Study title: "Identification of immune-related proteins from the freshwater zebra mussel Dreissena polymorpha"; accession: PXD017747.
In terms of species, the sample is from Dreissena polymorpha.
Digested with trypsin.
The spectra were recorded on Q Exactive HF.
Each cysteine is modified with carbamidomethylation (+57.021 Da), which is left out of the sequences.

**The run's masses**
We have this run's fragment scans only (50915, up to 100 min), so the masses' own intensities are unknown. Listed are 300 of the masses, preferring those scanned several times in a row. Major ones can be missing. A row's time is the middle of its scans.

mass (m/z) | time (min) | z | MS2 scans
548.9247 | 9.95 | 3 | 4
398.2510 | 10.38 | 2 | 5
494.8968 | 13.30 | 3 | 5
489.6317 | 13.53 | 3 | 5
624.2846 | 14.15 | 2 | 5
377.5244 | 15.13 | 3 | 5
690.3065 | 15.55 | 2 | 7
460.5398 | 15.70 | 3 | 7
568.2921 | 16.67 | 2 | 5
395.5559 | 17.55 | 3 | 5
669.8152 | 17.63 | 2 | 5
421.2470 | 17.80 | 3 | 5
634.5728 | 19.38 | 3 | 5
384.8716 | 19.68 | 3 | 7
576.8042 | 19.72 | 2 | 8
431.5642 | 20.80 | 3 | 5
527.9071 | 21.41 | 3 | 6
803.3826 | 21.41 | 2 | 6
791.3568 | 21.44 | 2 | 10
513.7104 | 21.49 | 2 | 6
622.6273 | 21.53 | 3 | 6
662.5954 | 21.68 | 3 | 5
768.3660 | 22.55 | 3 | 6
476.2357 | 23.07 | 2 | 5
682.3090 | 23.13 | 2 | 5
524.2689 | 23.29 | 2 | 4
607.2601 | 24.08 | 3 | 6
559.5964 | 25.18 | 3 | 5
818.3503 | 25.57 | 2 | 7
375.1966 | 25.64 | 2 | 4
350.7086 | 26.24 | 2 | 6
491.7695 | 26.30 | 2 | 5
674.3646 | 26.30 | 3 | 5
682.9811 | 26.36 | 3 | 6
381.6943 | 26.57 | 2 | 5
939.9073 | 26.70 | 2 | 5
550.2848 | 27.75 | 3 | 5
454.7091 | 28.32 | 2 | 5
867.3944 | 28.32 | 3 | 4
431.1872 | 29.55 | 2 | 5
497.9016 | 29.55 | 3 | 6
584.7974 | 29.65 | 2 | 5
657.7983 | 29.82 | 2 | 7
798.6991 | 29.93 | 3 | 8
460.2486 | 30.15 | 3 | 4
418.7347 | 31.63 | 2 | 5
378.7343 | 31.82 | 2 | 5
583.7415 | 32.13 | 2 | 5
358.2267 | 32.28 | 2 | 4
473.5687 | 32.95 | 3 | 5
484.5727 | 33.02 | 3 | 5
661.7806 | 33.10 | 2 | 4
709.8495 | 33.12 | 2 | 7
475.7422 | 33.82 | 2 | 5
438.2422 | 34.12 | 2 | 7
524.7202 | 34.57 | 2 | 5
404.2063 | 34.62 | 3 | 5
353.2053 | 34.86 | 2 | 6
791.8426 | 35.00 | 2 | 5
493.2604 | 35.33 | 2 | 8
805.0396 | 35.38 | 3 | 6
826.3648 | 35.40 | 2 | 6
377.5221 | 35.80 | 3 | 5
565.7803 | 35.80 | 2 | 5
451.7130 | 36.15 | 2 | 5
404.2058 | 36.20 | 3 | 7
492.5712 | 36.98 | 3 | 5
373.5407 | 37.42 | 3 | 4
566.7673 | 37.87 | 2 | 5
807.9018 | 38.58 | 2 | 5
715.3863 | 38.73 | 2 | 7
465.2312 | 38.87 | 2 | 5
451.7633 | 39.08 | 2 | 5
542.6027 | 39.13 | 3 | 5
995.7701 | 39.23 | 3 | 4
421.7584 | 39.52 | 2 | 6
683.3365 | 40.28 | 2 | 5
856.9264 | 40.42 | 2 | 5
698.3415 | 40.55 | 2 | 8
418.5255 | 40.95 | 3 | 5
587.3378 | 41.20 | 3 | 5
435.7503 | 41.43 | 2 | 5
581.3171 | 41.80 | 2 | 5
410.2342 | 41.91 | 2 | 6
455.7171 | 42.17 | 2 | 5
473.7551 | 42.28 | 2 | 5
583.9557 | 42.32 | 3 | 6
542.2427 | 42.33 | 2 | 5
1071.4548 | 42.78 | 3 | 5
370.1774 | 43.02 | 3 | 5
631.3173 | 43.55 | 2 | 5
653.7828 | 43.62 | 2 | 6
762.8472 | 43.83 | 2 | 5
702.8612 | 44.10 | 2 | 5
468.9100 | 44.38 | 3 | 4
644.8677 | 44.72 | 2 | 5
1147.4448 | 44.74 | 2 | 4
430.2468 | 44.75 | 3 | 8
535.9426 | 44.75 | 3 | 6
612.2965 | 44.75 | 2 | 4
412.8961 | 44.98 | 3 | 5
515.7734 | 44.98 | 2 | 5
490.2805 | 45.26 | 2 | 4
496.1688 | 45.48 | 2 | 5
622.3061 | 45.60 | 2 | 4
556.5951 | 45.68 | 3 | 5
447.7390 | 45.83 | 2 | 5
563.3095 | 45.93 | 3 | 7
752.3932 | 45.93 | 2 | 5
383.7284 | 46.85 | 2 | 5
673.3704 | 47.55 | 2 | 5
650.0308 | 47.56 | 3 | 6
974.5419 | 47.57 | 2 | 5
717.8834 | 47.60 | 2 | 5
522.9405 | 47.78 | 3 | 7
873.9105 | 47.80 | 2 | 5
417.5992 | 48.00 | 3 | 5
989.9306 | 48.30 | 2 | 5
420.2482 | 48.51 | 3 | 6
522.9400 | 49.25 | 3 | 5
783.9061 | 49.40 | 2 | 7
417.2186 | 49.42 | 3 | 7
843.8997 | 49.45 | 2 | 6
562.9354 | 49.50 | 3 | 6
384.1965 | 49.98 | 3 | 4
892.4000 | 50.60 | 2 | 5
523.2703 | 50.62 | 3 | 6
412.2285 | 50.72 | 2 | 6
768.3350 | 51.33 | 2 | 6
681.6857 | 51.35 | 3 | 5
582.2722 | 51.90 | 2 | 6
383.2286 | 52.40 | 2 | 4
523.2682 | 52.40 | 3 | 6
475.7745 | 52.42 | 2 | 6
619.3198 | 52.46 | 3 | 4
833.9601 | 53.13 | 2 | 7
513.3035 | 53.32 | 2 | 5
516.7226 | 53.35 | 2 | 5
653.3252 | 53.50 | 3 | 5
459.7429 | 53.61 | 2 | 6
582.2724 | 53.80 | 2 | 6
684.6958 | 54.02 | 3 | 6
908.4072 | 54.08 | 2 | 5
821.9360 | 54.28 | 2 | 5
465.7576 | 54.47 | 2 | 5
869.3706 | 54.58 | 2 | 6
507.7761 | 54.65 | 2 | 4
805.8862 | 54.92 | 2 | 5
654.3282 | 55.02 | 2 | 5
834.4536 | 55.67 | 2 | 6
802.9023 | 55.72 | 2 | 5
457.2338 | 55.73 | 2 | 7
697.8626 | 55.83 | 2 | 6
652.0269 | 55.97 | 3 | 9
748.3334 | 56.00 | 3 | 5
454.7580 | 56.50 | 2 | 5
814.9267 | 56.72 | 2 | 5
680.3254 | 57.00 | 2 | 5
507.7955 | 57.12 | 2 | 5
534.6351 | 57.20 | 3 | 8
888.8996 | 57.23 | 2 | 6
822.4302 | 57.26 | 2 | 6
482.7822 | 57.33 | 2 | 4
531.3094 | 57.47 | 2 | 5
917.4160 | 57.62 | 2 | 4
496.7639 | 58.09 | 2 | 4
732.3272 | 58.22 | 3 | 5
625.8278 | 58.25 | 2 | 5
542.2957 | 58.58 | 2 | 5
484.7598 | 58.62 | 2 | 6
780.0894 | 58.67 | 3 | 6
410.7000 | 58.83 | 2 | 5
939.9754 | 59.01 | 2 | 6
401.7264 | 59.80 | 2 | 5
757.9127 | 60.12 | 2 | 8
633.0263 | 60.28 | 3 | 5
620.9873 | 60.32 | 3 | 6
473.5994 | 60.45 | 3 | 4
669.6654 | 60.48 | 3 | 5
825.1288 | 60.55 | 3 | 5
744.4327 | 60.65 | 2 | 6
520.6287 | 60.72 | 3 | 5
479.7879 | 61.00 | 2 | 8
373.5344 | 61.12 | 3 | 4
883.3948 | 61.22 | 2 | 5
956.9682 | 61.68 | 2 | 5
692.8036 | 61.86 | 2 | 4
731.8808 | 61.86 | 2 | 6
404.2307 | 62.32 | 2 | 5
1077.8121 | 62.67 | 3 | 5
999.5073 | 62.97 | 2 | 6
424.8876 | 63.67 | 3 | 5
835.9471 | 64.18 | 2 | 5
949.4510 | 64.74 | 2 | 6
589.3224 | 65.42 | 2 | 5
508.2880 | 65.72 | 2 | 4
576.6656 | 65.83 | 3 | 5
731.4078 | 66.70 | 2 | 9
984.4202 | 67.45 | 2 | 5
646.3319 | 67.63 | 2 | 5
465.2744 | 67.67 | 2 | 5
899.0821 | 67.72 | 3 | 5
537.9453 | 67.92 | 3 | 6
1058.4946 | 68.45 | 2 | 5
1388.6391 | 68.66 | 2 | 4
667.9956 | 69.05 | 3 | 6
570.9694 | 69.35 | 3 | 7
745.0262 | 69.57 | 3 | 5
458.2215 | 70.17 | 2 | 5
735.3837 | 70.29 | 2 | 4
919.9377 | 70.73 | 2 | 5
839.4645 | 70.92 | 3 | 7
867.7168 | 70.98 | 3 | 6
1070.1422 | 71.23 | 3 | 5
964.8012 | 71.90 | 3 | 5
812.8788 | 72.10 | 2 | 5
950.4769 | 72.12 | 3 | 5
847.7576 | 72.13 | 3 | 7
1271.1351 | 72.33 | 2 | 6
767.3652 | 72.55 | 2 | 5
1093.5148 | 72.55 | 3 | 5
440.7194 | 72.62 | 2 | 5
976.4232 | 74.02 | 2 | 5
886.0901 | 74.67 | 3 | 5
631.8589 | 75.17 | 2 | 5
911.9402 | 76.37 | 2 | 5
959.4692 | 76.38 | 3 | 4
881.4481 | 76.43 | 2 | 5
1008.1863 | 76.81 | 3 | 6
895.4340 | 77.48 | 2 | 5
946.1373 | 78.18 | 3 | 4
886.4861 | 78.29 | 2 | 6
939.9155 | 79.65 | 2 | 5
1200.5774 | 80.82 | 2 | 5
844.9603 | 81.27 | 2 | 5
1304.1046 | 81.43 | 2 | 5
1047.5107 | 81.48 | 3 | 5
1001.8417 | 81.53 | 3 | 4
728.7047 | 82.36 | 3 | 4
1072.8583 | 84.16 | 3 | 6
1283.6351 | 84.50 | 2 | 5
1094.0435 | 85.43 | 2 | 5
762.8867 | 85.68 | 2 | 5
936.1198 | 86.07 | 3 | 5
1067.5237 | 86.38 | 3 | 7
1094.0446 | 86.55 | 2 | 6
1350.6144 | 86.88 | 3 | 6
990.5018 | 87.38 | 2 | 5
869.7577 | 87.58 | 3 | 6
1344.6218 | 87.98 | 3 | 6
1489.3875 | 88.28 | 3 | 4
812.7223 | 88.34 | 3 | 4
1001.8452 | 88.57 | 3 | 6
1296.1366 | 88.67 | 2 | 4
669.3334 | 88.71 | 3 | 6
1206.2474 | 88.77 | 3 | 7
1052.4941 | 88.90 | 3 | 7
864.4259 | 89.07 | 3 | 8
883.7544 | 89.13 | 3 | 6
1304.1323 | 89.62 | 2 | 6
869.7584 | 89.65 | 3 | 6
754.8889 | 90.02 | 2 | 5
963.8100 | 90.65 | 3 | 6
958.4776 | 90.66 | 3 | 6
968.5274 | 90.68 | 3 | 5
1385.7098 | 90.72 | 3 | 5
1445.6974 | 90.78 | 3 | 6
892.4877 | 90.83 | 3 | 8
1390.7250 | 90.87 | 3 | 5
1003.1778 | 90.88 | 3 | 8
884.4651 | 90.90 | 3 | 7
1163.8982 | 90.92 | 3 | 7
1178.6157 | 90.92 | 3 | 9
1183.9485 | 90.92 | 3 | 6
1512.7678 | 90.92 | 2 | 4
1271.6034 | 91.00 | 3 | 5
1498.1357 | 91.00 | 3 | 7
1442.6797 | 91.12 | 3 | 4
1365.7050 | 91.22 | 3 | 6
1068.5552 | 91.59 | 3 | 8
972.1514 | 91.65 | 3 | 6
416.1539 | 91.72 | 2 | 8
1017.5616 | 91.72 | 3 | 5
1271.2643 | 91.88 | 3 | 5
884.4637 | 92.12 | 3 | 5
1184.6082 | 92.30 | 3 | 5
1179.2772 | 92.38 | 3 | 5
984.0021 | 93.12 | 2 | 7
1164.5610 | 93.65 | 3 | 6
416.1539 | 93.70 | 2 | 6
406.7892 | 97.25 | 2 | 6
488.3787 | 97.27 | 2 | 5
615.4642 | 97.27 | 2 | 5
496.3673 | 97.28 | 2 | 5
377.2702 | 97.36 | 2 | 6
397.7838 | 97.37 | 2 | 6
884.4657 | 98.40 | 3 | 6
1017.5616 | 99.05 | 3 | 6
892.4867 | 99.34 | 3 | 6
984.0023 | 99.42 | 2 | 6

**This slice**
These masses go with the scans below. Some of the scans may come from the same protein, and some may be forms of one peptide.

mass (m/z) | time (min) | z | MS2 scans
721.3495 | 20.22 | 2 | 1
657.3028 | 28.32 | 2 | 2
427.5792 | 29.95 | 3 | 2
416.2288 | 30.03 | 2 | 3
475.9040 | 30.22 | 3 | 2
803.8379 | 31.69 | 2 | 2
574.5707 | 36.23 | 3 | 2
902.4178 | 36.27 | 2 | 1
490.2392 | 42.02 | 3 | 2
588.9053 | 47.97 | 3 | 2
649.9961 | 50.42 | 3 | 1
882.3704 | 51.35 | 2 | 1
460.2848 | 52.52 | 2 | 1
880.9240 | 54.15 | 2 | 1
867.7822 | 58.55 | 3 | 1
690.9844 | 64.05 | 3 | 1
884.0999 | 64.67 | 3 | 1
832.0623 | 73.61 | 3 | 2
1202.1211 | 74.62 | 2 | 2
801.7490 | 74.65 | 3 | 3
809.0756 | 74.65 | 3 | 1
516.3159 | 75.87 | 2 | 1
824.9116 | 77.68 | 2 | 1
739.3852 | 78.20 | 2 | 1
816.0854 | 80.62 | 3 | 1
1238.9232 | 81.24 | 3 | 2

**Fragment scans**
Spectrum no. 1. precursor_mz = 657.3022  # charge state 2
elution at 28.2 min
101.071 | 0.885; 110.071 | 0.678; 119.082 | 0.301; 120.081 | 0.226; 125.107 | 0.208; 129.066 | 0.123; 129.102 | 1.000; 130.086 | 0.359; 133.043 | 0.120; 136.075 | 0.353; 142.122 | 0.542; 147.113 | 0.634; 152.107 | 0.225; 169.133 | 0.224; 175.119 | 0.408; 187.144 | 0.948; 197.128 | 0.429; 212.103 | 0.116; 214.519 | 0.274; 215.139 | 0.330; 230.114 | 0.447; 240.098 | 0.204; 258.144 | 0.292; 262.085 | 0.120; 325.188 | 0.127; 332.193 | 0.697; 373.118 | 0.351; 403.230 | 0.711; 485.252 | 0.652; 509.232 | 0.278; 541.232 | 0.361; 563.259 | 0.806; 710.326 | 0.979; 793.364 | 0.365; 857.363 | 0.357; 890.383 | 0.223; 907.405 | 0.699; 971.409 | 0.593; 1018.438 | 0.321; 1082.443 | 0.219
Best match: LTQNM(+15.99)FCAGQK (99%)
Source protein: Uncharacterized protein (DPMN_121836, A0A9D4GNJ1)
Peaks accounted for: y1 (147.113), y3 (332.193), y4 (403.230), y5 (563.259), y6 (710.326), y7 (857.363), y8 (971.409), b2 (215.139), y1-18 (129.102), y1-17 (130.086), y2-17 (258.144), y7-64 (793.364), y8-64 (907.405), y9-17 (1082.443), b2-18 (197.128), b3-18 (325.188), a2 (187.144), int. AG (129.066), int. TQ-18 (212.103), int. TQ (230.114), int. NM(+15.99) (262.085), imm. Q (101.071), imm. F (120.081), imm. C(cam) (133.043)

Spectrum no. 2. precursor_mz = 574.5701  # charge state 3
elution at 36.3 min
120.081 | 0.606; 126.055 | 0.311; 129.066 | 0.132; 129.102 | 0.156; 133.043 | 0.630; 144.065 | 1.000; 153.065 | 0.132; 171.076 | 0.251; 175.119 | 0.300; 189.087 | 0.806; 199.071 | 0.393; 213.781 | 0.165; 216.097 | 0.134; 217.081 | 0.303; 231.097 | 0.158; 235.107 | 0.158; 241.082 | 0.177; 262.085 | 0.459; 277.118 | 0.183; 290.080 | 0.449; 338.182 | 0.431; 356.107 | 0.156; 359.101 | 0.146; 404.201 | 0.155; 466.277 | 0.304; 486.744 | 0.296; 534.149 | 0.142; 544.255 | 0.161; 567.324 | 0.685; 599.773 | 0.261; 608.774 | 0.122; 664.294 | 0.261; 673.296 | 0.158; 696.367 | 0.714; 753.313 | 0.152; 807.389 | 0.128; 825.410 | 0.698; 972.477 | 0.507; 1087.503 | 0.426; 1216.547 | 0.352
Best match: DTCEEDFEETKYR (99%)
Source protein: Uncharacterized protein (DPMN_121836, A0A9D4GNJ1)
Peaks accounted for: y1 (175.119), y2 (338.182), y3 (466.277), y4 (567.324), y5 (696.367), y6 (825.410), y7 (972.477), y7^2 (486.744), y8 (1087.503), y8^2 (544.255), y9 (1216.547), y9^2 (608.774), y10^2 (673.296), y11^2 (753.313), b2 (217.081), y6-18^2 (404.201), y9-18^2 (599.773), y10-18^2 (664.294), b2-18 (199.071), b3-18 (359.101), a2 (189.087), int. ET (231.097), int. TC (262.085), int. FE (277.118), int. CE (290.080), int. CEED (534.149), imm. F (120.081), imm. C(cam) (133.043)

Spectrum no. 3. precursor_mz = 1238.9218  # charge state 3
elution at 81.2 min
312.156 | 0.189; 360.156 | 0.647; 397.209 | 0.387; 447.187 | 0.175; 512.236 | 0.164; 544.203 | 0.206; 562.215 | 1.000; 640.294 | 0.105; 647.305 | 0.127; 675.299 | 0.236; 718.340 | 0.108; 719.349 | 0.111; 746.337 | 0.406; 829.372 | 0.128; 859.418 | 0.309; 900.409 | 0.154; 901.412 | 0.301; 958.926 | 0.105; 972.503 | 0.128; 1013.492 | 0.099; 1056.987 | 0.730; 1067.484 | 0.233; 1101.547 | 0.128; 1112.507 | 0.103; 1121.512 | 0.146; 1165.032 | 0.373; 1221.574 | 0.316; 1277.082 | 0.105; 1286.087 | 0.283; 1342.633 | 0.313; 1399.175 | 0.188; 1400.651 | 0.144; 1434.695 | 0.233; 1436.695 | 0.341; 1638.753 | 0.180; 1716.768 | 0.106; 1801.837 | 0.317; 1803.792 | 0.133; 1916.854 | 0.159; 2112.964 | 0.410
Best match: TAPFDSDIALLELSEPVDYSDNVRPACVQDYSK (99%)
Source protein: Uncharacterized protein (DPMN_121836, A0A9D4GNJ1)
Peaks accounted for: y3 (397.209), y4 (512.236), y5 (640.294), y9 (1067.484), y12 (1436.695), y14 (1638.753), y15 (1801.837), y15^2 (901.412), y16 (1916.854), y16^2 (958.926), y18 (2112.964), y18^2 (1056.987), y19^2 (1121.512), y20^2 (1165.032), y21^2 (1221.574), y22^2 (1286.087), y23^2 (1342.633), y24^2 (1399.175), y25^2 (1434.695), y19-18^2 (1112.507), y22-18^2 (1277.082), b8-18 (829.372), b9-18 (900.409), b10-18 (1013.492), int. PVD (312.156), int. PFD (360.156), int. PFDS (447.187), int. PFDSD (562.215), int. PFDSDI (675.299)

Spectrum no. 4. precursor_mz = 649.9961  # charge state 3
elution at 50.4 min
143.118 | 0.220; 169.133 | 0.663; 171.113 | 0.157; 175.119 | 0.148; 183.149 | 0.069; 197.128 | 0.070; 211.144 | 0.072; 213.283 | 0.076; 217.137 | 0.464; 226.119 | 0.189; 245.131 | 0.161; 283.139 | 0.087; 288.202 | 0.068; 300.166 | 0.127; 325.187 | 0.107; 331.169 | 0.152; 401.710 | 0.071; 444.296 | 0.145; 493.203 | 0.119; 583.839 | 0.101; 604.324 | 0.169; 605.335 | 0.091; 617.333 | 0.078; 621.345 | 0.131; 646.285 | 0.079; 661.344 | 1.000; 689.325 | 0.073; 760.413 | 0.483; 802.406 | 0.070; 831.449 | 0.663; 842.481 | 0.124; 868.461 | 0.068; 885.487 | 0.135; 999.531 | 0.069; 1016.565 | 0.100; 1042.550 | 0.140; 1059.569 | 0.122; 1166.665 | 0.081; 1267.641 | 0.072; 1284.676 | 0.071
Best match: LMTGSSSPQGK(+43.01)AVGCGVLR (90%)
Source protein: Uncharacterized protein (DPMN_121836, A0A9D4GNJ1)
Peaks accounted for: y1 (175.119), y2 (288.202), y4 (444.296), y5 (604.324), y6 (661.344), y7 (760.413), y8 (831.449), y10 (1059.569), y12 (1284.676), b2 (245.131), y10-17 (1042.550), b7-18 (646.285), a2 (217.137), int. AV-28 (143.118), int. AV (171.113), int. PQ (226.119), int. PQG (283.139), int. GK(+43.01)A (300.166)

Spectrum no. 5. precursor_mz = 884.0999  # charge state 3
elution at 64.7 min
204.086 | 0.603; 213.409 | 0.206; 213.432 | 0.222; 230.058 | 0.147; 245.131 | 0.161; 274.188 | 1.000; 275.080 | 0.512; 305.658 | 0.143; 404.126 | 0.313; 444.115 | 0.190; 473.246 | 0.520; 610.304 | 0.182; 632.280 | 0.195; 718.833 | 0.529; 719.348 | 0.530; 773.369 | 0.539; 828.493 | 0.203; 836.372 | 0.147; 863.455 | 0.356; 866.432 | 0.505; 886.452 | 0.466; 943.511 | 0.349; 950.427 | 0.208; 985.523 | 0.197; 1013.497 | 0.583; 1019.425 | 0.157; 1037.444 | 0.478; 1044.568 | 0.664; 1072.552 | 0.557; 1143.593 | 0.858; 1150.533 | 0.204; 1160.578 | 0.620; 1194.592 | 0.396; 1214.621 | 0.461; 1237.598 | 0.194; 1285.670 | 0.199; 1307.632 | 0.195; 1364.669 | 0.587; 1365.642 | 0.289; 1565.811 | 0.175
Best match: RQSMEGFGGSLTNAAASVIYHSPNR (99%)
Source protein: Glucosylceramidase (DPMN_085471, A0A9D4BLY6)
Peaks accounted for: y4 (473.246), y5 (610.304), y5^2 (305.658), y6 (773.369), y7 (886.452), y8 (985.523), y9 (1072.552), y10 (1143.593), y11 (1214.621), y12 (1285.670), b5 (632.280), b7 (836.372), b10 (1037.444), b11 (1150.533), b14^2 (718.833), b10-18 (1019.425)

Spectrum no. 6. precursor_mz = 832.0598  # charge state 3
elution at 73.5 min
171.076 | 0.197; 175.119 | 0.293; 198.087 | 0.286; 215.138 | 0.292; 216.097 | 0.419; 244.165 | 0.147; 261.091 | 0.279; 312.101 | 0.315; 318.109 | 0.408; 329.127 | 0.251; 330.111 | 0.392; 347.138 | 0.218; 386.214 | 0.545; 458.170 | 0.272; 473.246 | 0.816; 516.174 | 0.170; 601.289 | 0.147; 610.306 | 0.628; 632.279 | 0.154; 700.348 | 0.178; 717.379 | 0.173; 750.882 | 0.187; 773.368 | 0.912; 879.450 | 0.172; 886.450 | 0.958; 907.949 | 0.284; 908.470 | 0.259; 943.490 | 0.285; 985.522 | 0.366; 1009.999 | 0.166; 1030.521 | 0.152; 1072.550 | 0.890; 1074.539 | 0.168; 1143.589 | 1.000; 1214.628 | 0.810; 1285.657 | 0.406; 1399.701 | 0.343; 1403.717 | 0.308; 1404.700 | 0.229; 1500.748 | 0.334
Against scan 5, the neutral mass is about 156.12 Da lighter. Recurring here: scan 5's y5, y6, y7, y8, y9, y10, y11 and y12.
Best match: QSMEGFGGSLTNAAASVIYHSPNR (90%)
Source protein: Glucosylceramidase (DPMN_085471, A0A9D4BLY6)
Peaks accounted for: y1 (175.119), y3 (386.214), y4 (473.246), y5 (610.306), y6 (773.368), y7 (886.450), y8 (985.522), y9 (1072.550), y10 (1143.589), y11 (1214.628), y12 (1285.657), y13 (1399.701), y14 (1500.748), y14^2 (750.882), y17^2 (879.450), y20^2 (1009.999), b2 (216.097), b3 (347.138), b2-18 (198.087), b3-18 (329.127), b3-17 (330.111), b4-18 (458.170), b5-17 (516.174), int. LT (215.138), int. ME (261.091), int. MEG (318.109)

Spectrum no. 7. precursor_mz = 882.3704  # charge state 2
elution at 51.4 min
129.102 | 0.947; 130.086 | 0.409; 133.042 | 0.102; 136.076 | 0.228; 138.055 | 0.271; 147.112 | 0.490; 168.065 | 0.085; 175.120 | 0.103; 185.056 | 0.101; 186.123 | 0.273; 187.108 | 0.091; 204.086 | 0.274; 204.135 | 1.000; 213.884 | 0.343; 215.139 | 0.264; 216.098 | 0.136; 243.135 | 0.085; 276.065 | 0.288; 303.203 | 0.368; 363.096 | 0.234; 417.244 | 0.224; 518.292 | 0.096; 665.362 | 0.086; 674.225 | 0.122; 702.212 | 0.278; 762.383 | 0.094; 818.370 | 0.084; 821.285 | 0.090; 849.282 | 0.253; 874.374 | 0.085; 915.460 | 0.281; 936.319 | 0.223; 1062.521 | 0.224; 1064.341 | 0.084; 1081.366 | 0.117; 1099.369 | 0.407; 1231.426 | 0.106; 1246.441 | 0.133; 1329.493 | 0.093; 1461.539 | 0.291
Best match: CDSPNNYTM(+15.99)FTNVGK (95%)
Source protein: Uncharacterized protein (DPMN_121836, A0A9D4GNJ1)
Peaks accounted for: y1 (147.112), y2 (204.135), y3 (303.203), y4 (417.244), y5 (518.292), y6 (665.362), b2 (276.065), b3 (363.096), b9 (1099.369), b10 (1246.441), b12 (1461.539), y1-18 (129.102), y1-17 (130.086), y2-18 (186.123), y2-17 (187.108), b9-18 (1081.366), b11-18 (1329.493), a1 (133.042), int. TN (216.098), imm. Y (136.076)

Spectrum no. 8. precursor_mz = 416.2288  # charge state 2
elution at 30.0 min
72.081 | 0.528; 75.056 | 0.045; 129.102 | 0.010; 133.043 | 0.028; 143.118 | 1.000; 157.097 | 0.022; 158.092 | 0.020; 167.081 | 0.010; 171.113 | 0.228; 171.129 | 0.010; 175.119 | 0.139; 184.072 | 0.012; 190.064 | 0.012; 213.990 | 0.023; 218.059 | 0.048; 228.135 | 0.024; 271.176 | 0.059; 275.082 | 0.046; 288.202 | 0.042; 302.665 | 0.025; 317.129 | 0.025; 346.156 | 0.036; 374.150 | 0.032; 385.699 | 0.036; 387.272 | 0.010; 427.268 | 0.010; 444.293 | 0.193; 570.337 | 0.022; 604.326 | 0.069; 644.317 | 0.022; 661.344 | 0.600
Against scan 4, the neutral mass is about 1116.52 Da lighter. The peaks in common include scan 4's y1, y2, y4, y5 and y6.
Best match: AVGCGVLR (99%)
Source protein: Uncharacterized protein (DPMN_121836, A0A9D4GNJ1)
Peaks accounted for: y1 (175.119), y2 (288.202), y3 (387.272), y4 (444.293), y5 (604.326), y5^2 (302.665), y6 (661.344), b2 (171.113), b3 (228.135), y1-17 (158.092), y2-17 (271.176), y4-17 (427.268), y6-17 (644.317), a2 (143.118), int. VG-28 (129.102), int. VG (157.097), int. GC-28 (190.064), int. GC (218.059), int. GCG (275.082), int. VGC (317.129), int. VGCG (374.150), imm. V (72.081), imm. C(cam) (133.043)

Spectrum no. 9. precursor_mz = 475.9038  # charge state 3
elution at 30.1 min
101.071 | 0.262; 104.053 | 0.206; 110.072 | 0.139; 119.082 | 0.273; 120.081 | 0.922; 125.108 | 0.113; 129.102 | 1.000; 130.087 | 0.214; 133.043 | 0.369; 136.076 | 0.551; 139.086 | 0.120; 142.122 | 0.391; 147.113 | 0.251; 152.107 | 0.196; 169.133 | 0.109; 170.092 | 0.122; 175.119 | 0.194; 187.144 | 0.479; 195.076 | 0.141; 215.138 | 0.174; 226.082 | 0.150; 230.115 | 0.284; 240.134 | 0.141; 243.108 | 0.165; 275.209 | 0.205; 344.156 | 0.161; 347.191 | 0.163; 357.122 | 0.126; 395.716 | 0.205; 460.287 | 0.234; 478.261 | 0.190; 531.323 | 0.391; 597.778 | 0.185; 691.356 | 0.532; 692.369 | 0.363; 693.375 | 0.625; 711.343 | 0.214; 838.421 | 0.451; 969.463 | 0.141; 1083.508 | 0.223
Compared with scan 1, the neutral mass is about 112.10 Da heavier. The peaks in common include scan 1's b2 and y1. Shifted by that mass: scan 1's y7 to 969.463 (y8 here), y8 to 1083.508 (y9 here).
Best match: LTQNMFCAGQKK (99%)
Source protein: Uncharacterized protein (DPMN_121836, A0A9D4GNJ1)
Peaks accounted for: y1 (147.113), y2 (275.209), y4 (460.287), y5 (531.323), y6 (691.356), y7 (838.421), y8 (969.463), y9 (1083.508), b2 (215.138), y1-18 (129.102), y1-17 (130.087), y10-17^2 (597.778), a2 (187.144), int. TQ (230.115), int. QN (243.108), int. TQN (344.156), imm. Q (101.071), imm. M (104.053), imm. F (120.081), imm. C(cam) (133.043)

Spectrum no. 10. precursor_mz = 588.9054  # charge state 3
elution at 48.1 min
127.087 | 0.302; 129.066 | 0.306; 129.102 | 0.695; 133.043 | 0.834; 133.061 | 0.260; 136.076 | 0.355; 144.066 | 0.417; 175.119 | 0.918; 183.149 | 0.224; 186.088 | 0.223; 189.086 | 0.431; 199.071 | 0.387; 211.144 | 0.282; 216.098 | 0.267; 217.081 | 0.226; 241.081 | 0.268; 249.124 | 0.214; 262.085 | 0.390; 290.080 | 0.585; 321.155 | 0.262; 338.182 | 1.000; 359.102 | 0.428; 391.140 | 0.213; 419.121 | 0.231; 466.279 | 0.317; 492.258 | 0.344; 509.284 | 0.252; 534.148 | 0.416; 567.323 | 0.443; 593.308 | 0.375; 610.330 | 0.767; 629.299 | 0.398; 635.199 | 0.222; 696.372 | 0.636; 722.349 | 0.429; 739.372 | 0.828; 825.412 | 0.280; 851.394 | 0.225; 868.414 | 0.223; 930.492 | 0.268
Relative to scan 2, the neutral mass is about 43.01 Da heavier. The peaks in common include that scan's b2, y1 and y2. Shifted by that mass: scan 2's y3 to 509.284, y4 to 610.330, y5 to 739.372, y6 to 868.414.
Best match: DTCEEDFEETK(+43.01)YR (90%)
Source protein: Uncharacterized protein (DPMN_121836, A0A9D4GNJ1)
Peaks accounted for: y1 (175.119), y2 (338.182), y3 (509.284), y4 (610.330), y5 (739.372), y6 (868.414), b2 (217.081), b5 (635.199), y2-17 (321.155), y3-17 (492.258), y4-17 (593.308), y5-17 (722.349), y6-17 (851.394), b2-18 (199.071), b3-18 (359.102), a2 (189.086), int. TC (262.085), int. CE (290.080), int. CEE (419.121), int. CEED (534.148), imm. C(cam) (133.043), imm. Y (136.076)

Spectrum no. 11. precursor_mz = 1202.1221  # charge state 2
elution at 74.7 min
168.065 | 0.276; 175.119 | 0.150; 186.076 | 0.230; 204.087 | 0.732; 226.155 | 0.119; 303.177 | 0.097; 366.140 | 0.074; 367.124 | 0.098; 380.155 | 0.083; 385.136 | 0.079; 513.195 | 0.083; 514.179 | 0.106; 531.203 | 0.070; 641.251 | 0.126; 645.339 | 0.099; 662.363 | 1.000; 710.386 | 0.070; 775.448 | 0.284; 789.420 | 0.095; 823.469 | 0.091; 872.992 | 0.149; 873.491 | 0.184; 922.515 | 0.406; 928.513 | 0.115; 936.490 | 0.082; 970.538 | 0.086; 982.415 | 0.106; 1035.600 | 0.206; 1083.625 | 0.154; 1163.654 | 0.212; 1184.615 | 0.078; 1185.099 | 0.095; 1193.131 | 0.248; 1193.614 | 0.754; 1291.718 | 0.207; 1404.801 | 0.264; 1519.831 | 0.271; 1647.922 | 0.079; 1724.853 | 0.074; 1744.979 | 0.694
Best match: QGSEEQPKDLQQIFLPYVQR (99%)
Source protein: Uncharacterized protein (DPMN_121836, A0A9D4GNJ1)
Peaks accounted for: y1 (175.119), y2 (303.177), y5 (662.363), y6 (775.448), y7 (922.515), y8 (1035.600), y9 (1163.654), y10 (1291.718), y11 (1404.801), y12 (1519.831), y13 (1647.922), y14 (1744.979), y14^2 (872.992), b5 (531.203), y5-17 (645.339), y15-17^2 (928.513), b4-17 (385.136), b5-18 (513.195), b5-17 (514.179), b6-18 (641.251), b9-17 (982.415), b15-17 (1724.853), precursor-17^2 (1193.614), int. PK (226.155), int. PKDLQQ (710.386), y14^2 iso1 (873.491)

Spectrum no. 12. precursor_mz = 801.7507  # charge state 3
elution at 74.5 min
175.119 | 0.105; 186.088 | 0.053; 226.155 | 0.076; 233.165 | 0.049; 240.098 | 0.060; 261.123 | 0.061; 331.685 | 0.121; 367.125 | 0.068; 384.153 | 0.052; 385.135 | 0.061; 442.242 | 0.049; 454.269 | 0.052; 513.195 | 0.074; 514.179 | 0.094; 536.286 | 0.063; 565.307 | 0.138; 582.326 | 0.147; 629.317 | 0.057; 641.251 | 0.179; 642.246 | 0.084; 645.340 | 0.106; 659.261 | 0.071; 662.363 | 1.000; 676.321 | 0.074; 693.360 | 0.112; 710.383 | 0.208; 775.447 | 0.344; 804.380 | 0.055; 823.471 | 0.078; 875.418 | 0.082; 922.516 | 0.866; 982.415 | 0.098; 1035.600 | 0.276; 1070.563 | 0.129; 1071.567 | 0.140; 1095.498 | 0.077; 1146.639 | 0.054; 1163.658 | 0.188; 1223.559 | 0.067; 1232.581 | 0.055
The same neutral mass as scan 11, at another charge and at about the same time. Shared peaks include that scan's y1, y5, y6, y7, y8 and y9.
Best match: QGSEEQPKDLQQIFLPYVQR (90%)
Source protein: Uncharacterized protein (DPMN_121836, A0A9D4GNJ1)
Peaks accounted for: y1 (175.119), y4 (565.307), y5 (662.363), y5^2 (331.685), y6 (775.447), y7 (922.516), y8 (1035.600), y9 (1163.658), y9^2 (582.326), b2 (186.088), b6 (659.261), y5-17 (645.340), y9-17 (1146.639), b4-18 (384.153), b4-17 (385.135), b5-18 (513.195), b5-17 (514.179), b6-18 (641.251), b9-17 (982.415), b10-17 (1095.498), b11-17 (1223.559), int. PK (226.155), int. PY (261.123), int. PKDL (454.269), int. PKDLQQ (710.383)

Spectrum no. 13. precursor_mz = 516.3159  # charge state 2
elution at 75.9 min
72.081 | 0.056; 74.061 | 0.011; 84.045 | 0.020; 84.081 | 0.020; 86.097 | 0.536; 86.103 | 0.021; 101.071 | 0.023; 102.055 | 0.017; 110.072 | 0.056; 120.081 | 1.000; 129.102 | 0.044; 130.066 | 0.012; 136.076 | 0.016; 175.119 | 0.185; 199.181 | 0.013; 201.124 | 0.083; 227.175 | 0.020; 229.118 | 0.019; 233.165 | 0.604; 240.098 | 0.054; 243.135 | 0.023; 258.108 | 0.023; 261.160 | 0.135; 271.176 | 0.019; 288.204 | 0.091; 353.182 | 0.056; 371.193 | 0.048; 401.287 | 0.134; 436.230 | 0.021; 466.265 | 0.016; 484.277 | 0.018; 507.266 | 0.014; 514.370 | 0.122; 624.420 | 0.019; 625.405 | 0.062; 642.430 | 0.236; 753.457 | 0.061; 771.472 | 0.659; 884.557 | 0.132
Best match: FLEQLLIR (99%)
Source protein: Peptidase M16 C-terminal domain-containing protein (DPMN_154499, A0A9D4J5S5)
Peaks accounted for: y1 (175.119), y2 (288.204), y3 (401.287), y4 (514.370), y5 (642.430), y6 (771.472), y7 (884.557), b2 (261.160), y2-17 (271.176), y5-17 (625.405), y6-18 (753.457), a2 (233.165), int. LL-28 (199.181), int. LL (227.175), int. EQ-18 (240.098), int. LE (243.135), int. EQ (258.108), int. LEQ-18 (353.182), int. LEQ (371.193), int. LEQL (484.277), imm. E-18 (84.045), imm. L/I (86.097), imm. Q (101.071), imm. E (102.055), imm. F (120.081)

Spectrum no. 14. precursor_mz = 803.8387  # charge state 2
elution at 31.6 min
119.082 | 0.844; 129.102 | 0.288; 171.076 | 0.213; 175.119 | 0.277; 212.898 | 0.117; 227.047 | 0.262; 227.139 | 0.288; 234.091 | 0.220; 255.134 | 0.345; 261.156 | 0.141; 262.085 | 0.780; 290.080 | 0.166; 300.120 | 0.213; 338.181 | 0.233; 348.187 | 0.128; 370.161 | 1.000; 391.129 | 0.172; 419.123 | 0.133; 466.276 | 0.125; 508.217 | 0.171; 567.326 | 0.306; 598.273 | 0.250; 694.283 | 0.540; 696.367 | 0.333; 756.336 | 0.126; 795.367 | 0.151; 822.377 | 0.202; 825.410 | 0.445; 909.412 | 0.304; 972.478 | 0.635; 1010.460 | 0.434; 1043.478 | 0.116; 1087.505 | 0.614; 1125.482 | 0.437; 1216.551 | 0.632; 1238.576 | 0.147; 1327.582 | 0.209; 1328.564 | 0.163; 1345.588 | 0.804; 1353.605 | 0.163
Compared with scan 2, this peptide measures about 115.03 Da lighter. Recurring here: scan 2's y2, y3, y4, y5, y6, y7, y8 and y9.
Best match: TCEEDFEETKYR (99%)
Source protein: Uncharacterized protein (DPMN_121836, A0A9D4GNJ1)
Peaks accounted for: y1 (175.119), y2 (338.181), y3 (466.276), y4 (567.326), y5 (696.367), y6 (825.410), y7 (972.478), y8 (1087.505), y9 (1216.551), y10 (1345.588), b2 (262.085), b3 (391.129), y10-18 (1327.582), y10-17 (1328.564), a2 (234.091), int. CE (290.080), int. CEE (419.123)

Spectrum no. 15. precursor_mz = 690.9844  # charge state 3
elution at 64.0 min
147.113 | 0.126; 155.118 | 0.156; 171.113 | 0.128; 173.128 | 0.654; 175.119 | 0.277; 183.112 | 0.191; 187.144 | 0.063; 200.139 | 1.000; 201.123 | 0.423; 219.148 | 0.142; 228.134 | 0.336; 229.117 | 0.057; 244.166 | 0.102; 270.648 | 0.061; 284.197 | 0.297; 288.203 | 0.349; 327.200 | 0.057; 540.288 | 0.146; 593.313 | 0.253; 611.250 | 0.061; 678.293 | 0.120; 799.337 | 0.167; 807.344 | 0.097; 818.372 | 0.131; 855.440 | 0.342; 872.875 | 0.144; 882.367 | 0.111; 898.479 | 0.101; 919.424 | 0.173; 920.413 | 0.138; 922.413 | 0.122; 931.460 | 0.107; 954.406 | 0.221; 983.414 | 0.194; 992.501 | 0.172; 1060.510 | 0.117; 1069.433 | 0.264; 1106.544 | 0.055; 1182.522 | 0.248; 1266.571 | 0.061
Best match: NIVFSEDCNHYVSSMLR (99%)
Source protein: Peptidase M16 C-terminal domain-containing protein (DPMN_154499, A0A9D4J5S5)
Peaks accounted for: y1 (175.119), y2 (288.203), y5 (593.313), y7 (855.440), y8 (992.501), y9 (1106.544), y10 (1266.571), y13^2 (799.337), y14^2 (872.875), y15^2 (922.413), b2 (228.134), b3 (327.200), a2 (200.139)
Likely interfering peptide: SILDFEDETGEK, charge 2, m/z 691.82; its peaks: y1 (147.113), b2 (201.123), y6 (678.293), y8 (954.406), y9 (1069.433), y10 (1182.522)

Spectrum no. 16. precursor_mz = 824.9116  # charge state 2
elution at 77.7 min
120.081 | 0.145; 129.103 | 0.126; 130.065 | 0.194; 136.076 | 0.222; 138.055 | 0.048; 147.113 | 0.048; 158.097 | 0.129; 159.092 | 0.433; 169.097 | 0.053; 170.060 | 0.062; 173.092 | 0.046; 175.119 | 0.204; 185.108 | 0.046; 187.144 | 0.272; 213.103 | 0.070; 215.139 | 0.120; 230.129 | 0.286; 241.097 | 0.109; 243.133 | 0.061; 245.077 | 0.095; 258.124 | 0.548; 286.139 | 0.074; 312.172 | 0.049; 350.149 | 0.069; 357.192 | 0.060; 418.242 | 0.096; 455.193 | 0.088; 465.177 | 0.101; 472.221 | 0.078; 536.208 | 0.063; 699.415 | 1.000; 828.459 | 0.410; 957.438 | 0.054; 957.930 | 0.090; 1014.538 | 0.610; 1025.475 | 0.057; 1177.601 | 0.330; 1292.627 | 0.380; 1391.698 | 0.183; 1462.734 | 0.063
Best match: WAVDYWEPAITAAR (99%)
Source protein: Uncharacterized protein (DPMN_055763, A0A9D4CT79)
Peaks accounted for: y1 (175.119), y4 (418.242), y7 (699.415), y8 (828.459), y9 (1014.538), y10 (1177.601), y11 (1292.627), y12 (1391.698), y13 (1462.734), b2 (258.124), b3 (357.192), b4 (472.221), a2 (230.129), int. PA (169.097), int. TA (173.092), int. IT-28 (187.144), int. IT (215.139), int. AVD (286.139), int. YW (350.149), int. DYW (465.177), imm. Y (136.076), imm. W (159.092)

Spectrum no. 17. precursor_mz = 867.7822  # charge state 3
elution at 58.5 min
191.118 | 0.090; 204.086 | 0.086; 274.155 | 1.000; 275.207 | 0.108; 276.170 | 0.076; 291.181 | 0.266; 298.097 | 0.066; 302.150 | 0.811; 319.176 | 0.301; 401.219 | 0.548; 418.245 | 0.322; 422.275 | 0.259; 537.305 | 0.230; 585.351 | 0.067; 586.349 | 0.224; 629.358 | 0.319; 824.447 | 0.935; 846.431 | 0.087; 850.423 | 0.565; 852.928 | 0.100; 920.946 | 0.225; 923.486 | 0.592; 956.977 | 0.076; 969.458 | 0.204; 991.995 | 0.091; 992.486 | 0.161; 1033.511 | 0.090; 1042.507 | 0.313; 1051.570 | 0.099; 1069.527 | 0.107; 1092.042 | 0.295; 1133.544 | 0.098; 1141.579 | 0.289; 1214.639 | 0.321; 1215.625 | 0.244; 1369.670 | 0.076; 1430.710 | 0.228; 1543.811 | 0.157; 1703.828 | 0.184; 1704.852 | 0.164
Best match: not identified

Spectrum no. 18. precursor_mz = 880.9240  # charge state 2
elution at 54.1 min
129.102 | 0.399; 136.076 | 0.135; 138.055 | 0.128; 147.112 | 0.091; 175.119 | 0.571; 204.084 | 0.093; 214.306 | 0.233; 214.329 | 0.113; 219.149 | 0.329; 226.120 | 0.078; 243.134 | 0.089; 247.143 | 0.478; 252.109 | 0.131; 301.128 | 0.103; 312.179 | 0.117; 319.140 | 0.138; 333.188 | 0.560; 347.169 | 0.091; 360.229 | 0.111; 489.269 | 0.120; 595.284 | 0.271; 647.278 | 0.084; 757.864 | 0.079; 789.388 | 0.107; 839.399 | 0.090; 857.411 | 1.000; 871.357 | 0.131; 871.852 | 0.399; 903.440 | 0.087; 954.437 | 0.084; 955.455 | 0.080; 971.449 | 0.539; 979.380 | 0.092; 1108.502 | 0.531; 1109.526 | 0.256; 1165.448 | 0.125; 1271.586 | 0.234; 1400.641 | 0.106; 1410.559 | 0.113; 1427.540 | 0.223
Best match: no confident match

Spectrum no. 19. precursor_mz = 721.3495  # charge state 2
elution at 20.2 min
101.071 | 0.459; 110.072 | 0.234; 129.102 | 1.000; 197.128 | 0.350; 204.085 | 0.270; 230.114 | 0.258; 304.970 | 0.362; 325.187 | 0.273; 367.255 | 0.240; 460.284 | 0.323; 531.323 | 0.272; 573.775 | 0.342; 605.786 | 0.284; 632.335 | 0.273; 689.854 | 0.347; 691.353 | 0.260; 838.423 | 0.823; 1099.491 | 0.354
Compared with scan 9, this peptide measures about 15.99 Da heavier. Shared peaks include that scan's y4, y5, y6 and y7. Shifted by that mass: scan 9's y9 to 1099.491.
Best match: LTQNM(+15.99)FCAGQKK (90%)
Source protein: Uncharacterized protein (DPMN_121836, A0A9D4GNJ1)
Peaks accounted for: y4 (460.284), y5 (531.323), y6 (691.353), y7 (838.423), y9 (1099.491), y1-18 (129.102), b2-18 (197.128), b3-18 (325.187), imm. Q (101.071)

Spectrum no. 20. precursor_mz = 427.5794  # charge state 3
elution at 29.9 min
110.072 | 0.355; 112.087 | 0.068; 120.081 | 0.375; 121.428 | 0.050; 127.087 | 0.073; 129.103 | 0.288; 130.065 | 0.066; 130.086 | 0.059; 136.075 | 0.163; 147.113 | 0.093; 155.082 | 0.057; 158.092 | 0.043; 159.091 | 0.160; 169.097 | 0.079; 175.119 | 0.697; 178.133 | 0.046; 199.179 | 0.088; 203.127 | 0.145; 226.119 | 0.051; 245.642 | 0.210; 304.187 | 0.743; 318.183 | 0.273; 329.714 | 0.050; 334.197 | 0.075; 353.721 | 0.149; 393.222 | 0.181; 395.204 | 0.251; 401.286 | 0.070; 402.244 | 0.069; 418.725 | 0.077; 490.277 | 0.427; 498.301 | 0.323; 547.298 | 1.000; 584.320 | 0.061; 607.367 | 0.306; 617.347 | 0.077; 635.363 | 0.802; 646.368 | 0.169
Best match: LIRDHVGPAFR (99%)
Source protein: Glucosylceramidase (DPMN_085471, A0A9D4BLY6)
Peaks accounted for: y1 (175.119), y3 (393.222), y4 (490.277), y4^2 (245.642), y5 (547.298), y6 (646.368), y10^2 (584.320), b4 (498.301), b5 (635.363), b5^2 (318.183), y1-17 (158.092), b5-18 (617.347), a2 (199.179), a5 (607.367), int. GP-28 (127.087), int. GP (155.082), int. PA (169.097), int. GPA (226.119), imm. H (110.072), imm. R-17 (112.087), imm. F (120.081)

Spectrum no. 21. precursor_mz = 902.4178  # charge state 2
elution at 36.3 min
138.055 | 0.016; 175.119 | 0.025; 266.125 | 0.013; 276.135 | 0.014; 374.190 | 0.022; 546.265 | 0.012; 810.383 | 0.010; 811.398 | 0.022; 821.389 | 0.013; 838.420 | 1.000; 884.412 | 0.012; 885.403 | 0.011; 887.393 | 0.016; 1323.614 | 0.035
Best match: GAHNTPATCPPFQYSR (60%)
Source protein: Thaumatin-like protein (DPMN_098693, A0A9D4LE75), if the peptide is right
Peaks accounted for: y1 (175.119), y11 (1323.614), b3 (266.125)

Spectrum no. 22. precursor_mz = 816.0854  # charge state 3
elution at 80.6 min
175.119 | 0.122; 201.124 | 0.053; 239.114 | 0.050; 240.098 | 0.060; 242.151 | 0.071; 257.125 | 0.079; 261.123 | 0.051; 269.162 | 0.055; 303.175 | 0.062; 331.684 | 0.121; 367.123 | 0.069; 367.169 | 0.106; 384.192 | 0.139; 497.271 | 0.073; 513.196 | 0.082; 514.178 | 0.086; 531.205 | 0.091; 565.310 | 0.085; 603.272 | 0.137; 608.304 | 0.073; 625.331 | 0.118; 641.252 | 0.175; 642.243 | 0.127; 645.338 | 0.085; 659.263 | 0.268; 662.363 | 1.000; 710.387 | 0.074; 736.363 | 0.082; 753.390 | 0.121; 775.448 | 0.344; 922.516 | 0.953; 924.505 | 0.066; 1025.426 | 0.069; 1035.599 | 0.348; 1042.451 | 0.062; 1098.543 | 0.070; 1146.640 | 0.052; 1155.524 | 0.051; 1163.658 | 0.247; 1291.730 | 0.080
Relative to scan 12, the neutral mass is about 43.00 Da heavier. Shared peaks include scan 12's y1, y4, y5, y5^2, y6, y7, y8 and y9.
Best match: QGSEEQPK(+43.01)DLQQIFLPYVQR (90%)
Source protein: Uncharacterized protein (DPMN_121836, A0A9D4GNJ1)
Peaks accounted for: y1 (175.119), y2 (303.175), y4 (565.310), y5 (662.363), y5^2 (331.684), y6 (775.448), y7 (922.516), y8 (1035.599), y9 (1163.658), b5 (531.205), b6 (659.263), b9 (1042.451), b10 (1155.524), y5-17 (645.338), y9-17 (1146.640), b5-18 (513.196), b5-17 (514.178), b6-18 (641.252), b6-17 (642.243), b9-17 (1025.426), int. LQ (242.151), int. QQ (257.125), int. PY (261.123), int. PK(+43.01) (269.162), int. PK(+43.01)DL (497.271), int. PK(+43.01)DLQ (625.331), int. PK(+43.01)DLQQ (753.390)

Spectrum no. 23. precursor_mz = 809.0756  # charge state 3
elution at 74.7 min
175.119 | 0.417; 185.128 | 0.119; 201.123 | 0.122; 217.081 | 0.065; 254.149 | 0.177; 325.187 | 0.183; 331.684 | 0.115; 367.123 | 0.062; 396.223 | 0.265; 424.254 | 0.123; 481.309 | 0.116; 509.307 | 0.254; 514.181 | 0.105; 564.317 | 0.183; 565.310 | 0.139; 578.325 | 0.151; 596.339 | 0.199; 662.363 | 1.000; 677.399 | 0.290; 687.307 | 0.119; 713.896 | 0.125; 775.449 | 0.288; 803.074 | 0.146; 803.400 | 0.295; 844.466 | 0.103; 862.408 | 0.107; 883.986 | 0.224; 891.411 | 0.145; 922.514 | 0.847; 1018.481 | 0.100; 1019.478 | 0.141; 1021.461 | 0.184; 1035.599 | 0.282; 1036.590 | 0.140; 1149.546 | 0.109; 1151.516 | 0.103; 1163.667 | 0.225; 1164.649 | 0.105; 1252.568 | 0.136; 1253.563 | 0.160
Best match: QGSEEQPKDLQQIFLPYVQR and a sodium ion in place of a proton (+21.982 Da), position not fixed by the fragments (40%)
Source protein: Uncharacterized protein (DPMN_121836, A0A9D4GNJ1), if the peptide is right
Peaks accounted for: y1 (175.119), y4 (565.310), y5 (662.363), y5^2 (331.684), y6 (775.449), y7 (922.514), y8 (1035.599), y9 (1163.667), y14^2 (883.986), b5-17 (514.181), b12-17^2 (687.307), precursor-18^3 (803.074), precursor-17^3 (803.400), int. SE (217.081)

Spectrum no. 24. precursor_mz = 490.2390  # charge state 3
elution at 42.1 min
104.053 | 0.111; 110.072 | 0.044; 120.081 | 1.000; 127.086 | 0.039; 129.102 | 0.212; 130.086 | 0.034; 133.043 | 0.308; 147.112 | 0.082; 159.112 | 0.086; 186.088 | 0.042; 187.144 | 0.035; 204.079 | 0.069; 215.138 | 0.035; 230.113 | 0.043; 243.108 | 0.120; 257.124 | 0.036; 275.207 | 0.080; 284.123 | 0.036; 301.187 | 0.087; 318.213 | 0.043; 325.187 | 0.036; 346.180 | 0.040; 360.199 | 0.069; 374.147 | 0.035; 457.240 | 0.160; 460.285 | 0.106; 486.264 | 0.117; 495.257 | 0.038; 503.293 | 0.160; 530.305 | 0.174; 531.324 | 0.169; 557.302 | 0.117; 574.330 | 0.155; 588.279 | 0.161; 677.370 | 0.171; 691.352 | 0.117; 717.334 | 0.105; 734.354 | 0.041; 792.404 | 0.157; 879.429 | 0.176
Relative to scan 9, this peptide measures about 43.01 Da heavier. Recurring here: scan 9's b2 and y1. Shifted by that mass: scan 9's y2 to 318.213, y4 to 503.293, y5 to 574.330, y6 to 734.354.
Best match: LTQNMFCAGQK(+43.01)K (90%)
Source protein: Uncharacterized protein (DPMN_121836, A0A9D4GNJ1)
Peaks accounted for: y1 (147.112), y2 (318.213), y4 (503.293), y5 (574.330), y6 (734.354), b2 (215.138), b4 (457.240), b5 (588.279), y1-18 (129.102), y1-17 (130.086), y2-17 (301.187), y4-17 (486.264), y5-17 (557.302), b3-18 (325.187), b6-18 (717.334), a2 (187.144), int. GQ (186.088), int. TQ (230.113), int. QN (243.108), int. AGQ (257.124), int. QNM (374.147), imm. M (104.053), imm. F (120.081), imm. C(cam) (133.043)

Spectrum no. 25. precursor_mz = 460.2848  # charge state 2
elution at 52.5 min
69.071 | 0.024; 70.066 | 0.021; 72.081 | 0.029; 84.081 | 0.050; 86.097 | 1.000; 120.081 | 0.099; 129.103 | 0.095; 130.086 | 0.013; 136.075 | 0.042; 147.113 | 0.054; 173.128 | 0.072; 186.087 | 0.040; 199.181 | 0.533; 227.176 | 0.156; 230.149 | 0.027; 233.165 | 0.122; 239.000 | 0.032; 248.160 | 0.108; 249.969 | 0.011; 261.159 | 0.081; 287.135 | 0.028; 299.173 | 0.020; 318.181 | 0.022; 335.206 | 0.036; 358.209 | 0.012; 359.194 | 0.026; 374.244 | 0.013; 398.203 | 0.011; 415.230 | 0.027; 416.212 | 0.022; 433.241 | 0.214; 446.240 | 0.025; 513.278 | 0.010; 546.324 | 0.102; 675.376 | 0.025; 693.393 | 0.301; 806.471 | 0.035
Best match: IIFIGQTK (80%) / LIFIGQTK (15%)
The I/L forms fit the peaks equally well.
Source protein: Glucosylceramidase (DPMN_085471, A0A9D4BLY6)
Fragments explained for the first candidate: y1 (147.113), y2 (248.160), y4 (433.241), y5 (546.324), y6 (693.393), y7 (806.471), b2 (227.176), b3 (374.244), y1-18 (129.103), y1-17 (130.086), y2-18 (230.149), y3-18 (358.209), y3-17 (359.194), y4-18 (415.230), y4-17 (416.212), y6-18 (675.376), a2 (199.181), int. GQ (186.087), int. IF-28 (233.165), int. IF (261.159), int. GQT (287.135), int. IGQ (299.173), int. FIG (318.181), int. FIGQ (446.240), imm. K-17 (84.081), imm. L/I (86.097), imm. F (120.081)

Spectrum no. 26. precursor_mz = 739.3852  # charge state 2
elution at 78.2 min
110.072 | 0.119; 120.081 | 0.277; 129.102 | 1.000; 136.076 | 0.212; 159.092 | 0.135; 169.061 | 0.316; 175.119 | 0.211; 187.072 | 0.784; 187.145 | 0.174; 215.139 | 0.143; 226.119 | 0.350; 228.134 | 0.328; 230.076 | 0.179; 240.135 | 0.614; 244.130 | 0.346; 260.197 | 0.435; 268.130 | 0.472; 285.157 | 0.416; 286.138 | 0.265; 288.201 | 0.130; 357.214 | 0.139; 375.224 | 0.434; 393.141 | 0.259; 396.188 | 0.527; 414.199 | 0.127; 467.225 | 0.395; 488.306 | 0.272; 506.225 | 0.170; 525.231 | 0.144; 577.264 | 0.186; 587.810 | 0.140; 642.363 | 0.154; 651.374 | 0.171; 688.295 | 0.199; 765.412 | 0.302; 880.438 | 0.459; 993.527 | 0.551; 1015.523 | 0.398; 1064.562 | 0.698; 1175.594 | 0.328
Best match: EGVQALDNYLDKL (90%)
Source protein: Elongation factor EFG domain-containing protein (DPMN_107684, A0A9D4QL98)
Peaks accounted for: y2 (260.197), y3 (375.224), y4 (488.306), y5 (651.374), y6 (765.412), y7 (880.438), y8 (993.527), y9 (1064.562), b2 (187.072), b3 (286.138), b4 (414.199), y3-18 (357.214), y10-17 (1175.594), y10-18^2 (587.810), b2-18 (169.061), b3-18 (268.130), b4-18 (396.188), b5-18 (467.225), int. VQ (228.134), int. DN (230.076), int. DK (244.130), int. GVQ (285.157), int. DNY (393.141), int. LDNY (506.225), imm. Y (136.076)

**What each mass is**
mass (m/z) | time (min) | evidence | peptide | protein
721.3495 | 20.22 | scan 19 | LTQNM(+15.99)FCAGQKK | Uncharacterized protein (A0A9D4GNJ1)
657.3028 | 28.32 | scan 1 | LTQNM(+15.99)FCAGQK | Uncharacterized protein (A0A9D4GNJ1)
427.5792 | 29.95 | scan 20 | LIRDHVGPAFR | Glucosylceramidase (A0A9D4BLY6)
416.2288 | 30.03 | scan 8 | AVGCGVLR | Uncharacterized protein (A0A9D4GNJ1)
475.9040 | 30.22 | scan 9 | LTQNMFCAGQKK | Uncharacterized protein (A0A9D4GNJ1)
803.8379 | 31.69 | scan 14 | TCEEDFEETKYR | Uncharacterized protein (A0A9D4GNJ1)
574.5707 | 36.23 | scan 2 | DTCEEDFEETKYR | Uncharacterized protein (A0A9D4GNJ1)
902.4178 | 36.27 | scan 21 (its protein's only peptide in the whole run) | GAHNTPATCPPFQYSR (uncertain) | Thaumatin-like protein (A0A9D4LE75), if the peptide is right (rests on one peptide)
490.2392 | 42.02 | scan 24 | LTQNMFCAGQK(+43.01)K | Uncharacterized protein (A0A9D4GNJ1)
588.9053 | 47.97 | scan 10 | DTCEEDFEETK(+43.01)YR | Uncharacterized protein (A0A9D4GNJ1)
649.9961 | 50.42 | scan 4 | LMTGSSSPQGK(+43.01)AVGCGVLR | Uncharacterized protein (A0A9D4GNJ1)
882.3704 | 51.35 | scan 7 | CDSPNNYTM(+15.99)FTNVGK | Uncharacterized protein (A0A9D4GNJ1)
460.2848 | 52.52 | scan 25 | IIFIGQTK (I or L uncertain) | Glucosylceramidase (A0A9D4BLY6)
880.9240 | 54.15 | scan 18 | unassigned | -
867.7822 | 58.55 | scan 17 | unassigned | -
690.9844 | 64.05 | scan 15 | NIVFSEDCNHYVSSMLR | Peptidase M16 C-terminal domain-containing protein (A0A9D4J5S5)
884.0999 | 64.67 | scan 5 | RQSMEGFGGSLTNAAASVIYHSPNR | Glucosylceramidase (A0A9D4BLY6)
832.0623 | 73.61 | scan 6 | QSMEGFGGSLTNAAASVIYHSPNR | Glucosylceramidase (A0A9D4BLY6)
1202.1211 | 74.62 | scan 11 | QGSEEQPKDLQQIFLPYVQR | Uncharacterized protein (A0A9D4GNJ1)
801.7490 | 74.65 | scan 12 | QGSEEQPKDLQQIFLPYVQR | Uncharacterized protein (A0A9D4GNJ1)
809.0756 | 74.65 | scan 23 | QGSEEQPKDLQQIFLPYVQR and a sodium ion in place of a proton (+21.982 Da), position not fixed by the fragments (only a guess) | Uncharacterized protein (A0A9D4GNJ1), if the peptide is right
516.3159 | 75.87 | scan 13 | FLEQLLIR | Peptidase M16 C-terminal domain-containing protein (A0A9D4J5S5)
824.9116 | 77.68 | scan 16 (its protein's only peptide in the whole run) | WAVDYWEPAITAAR | Uncharacterized protein (A0A9D4CT79) (rests on one peptide)
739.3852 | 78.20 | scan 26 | EGVQALDNYLDKL | Elongation factor EFG domain-containing protein (A0A9D4QL98)
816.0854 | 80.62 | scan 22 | QGSEEQPK(+43.01)DLQQIFLPYVQR | Uncharacterized protein (A0A9D4GNJ1)
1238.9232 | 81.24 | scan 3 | TAPFDSDIALLELSEPVDYSDNVRPACVQDYSK | Uncharacterized protein (A0A9D4GNJ1)

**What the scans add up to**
- Scans 1, 2, 3, 4, 7, 8, 9, 10, 11, 12, 14, 19, 22 and 24: 9 peptides of Uncharacterized protein (DPMN_121836, A0A9D4GNJ1). These scans cover residues 269-301, 305-368 and 405-419 of its 442 residues. Scan 23 may belong here too.
- Scans 5, 6, 20 and 25: 4 peptides of Glucosylceramidase (DPMN_085471, A0A9D4BLY6). These scans cover residues 68-92, 249-259 and 344-351 of its 430 residues.
- Scans 13 and 15: 2 peptides of Peptidase M16 C-terminal domain-containing protein (DPMN_154499, A0A9D4J5S5). These scans cover residues 7-23 and 27-34 of its 330 residues.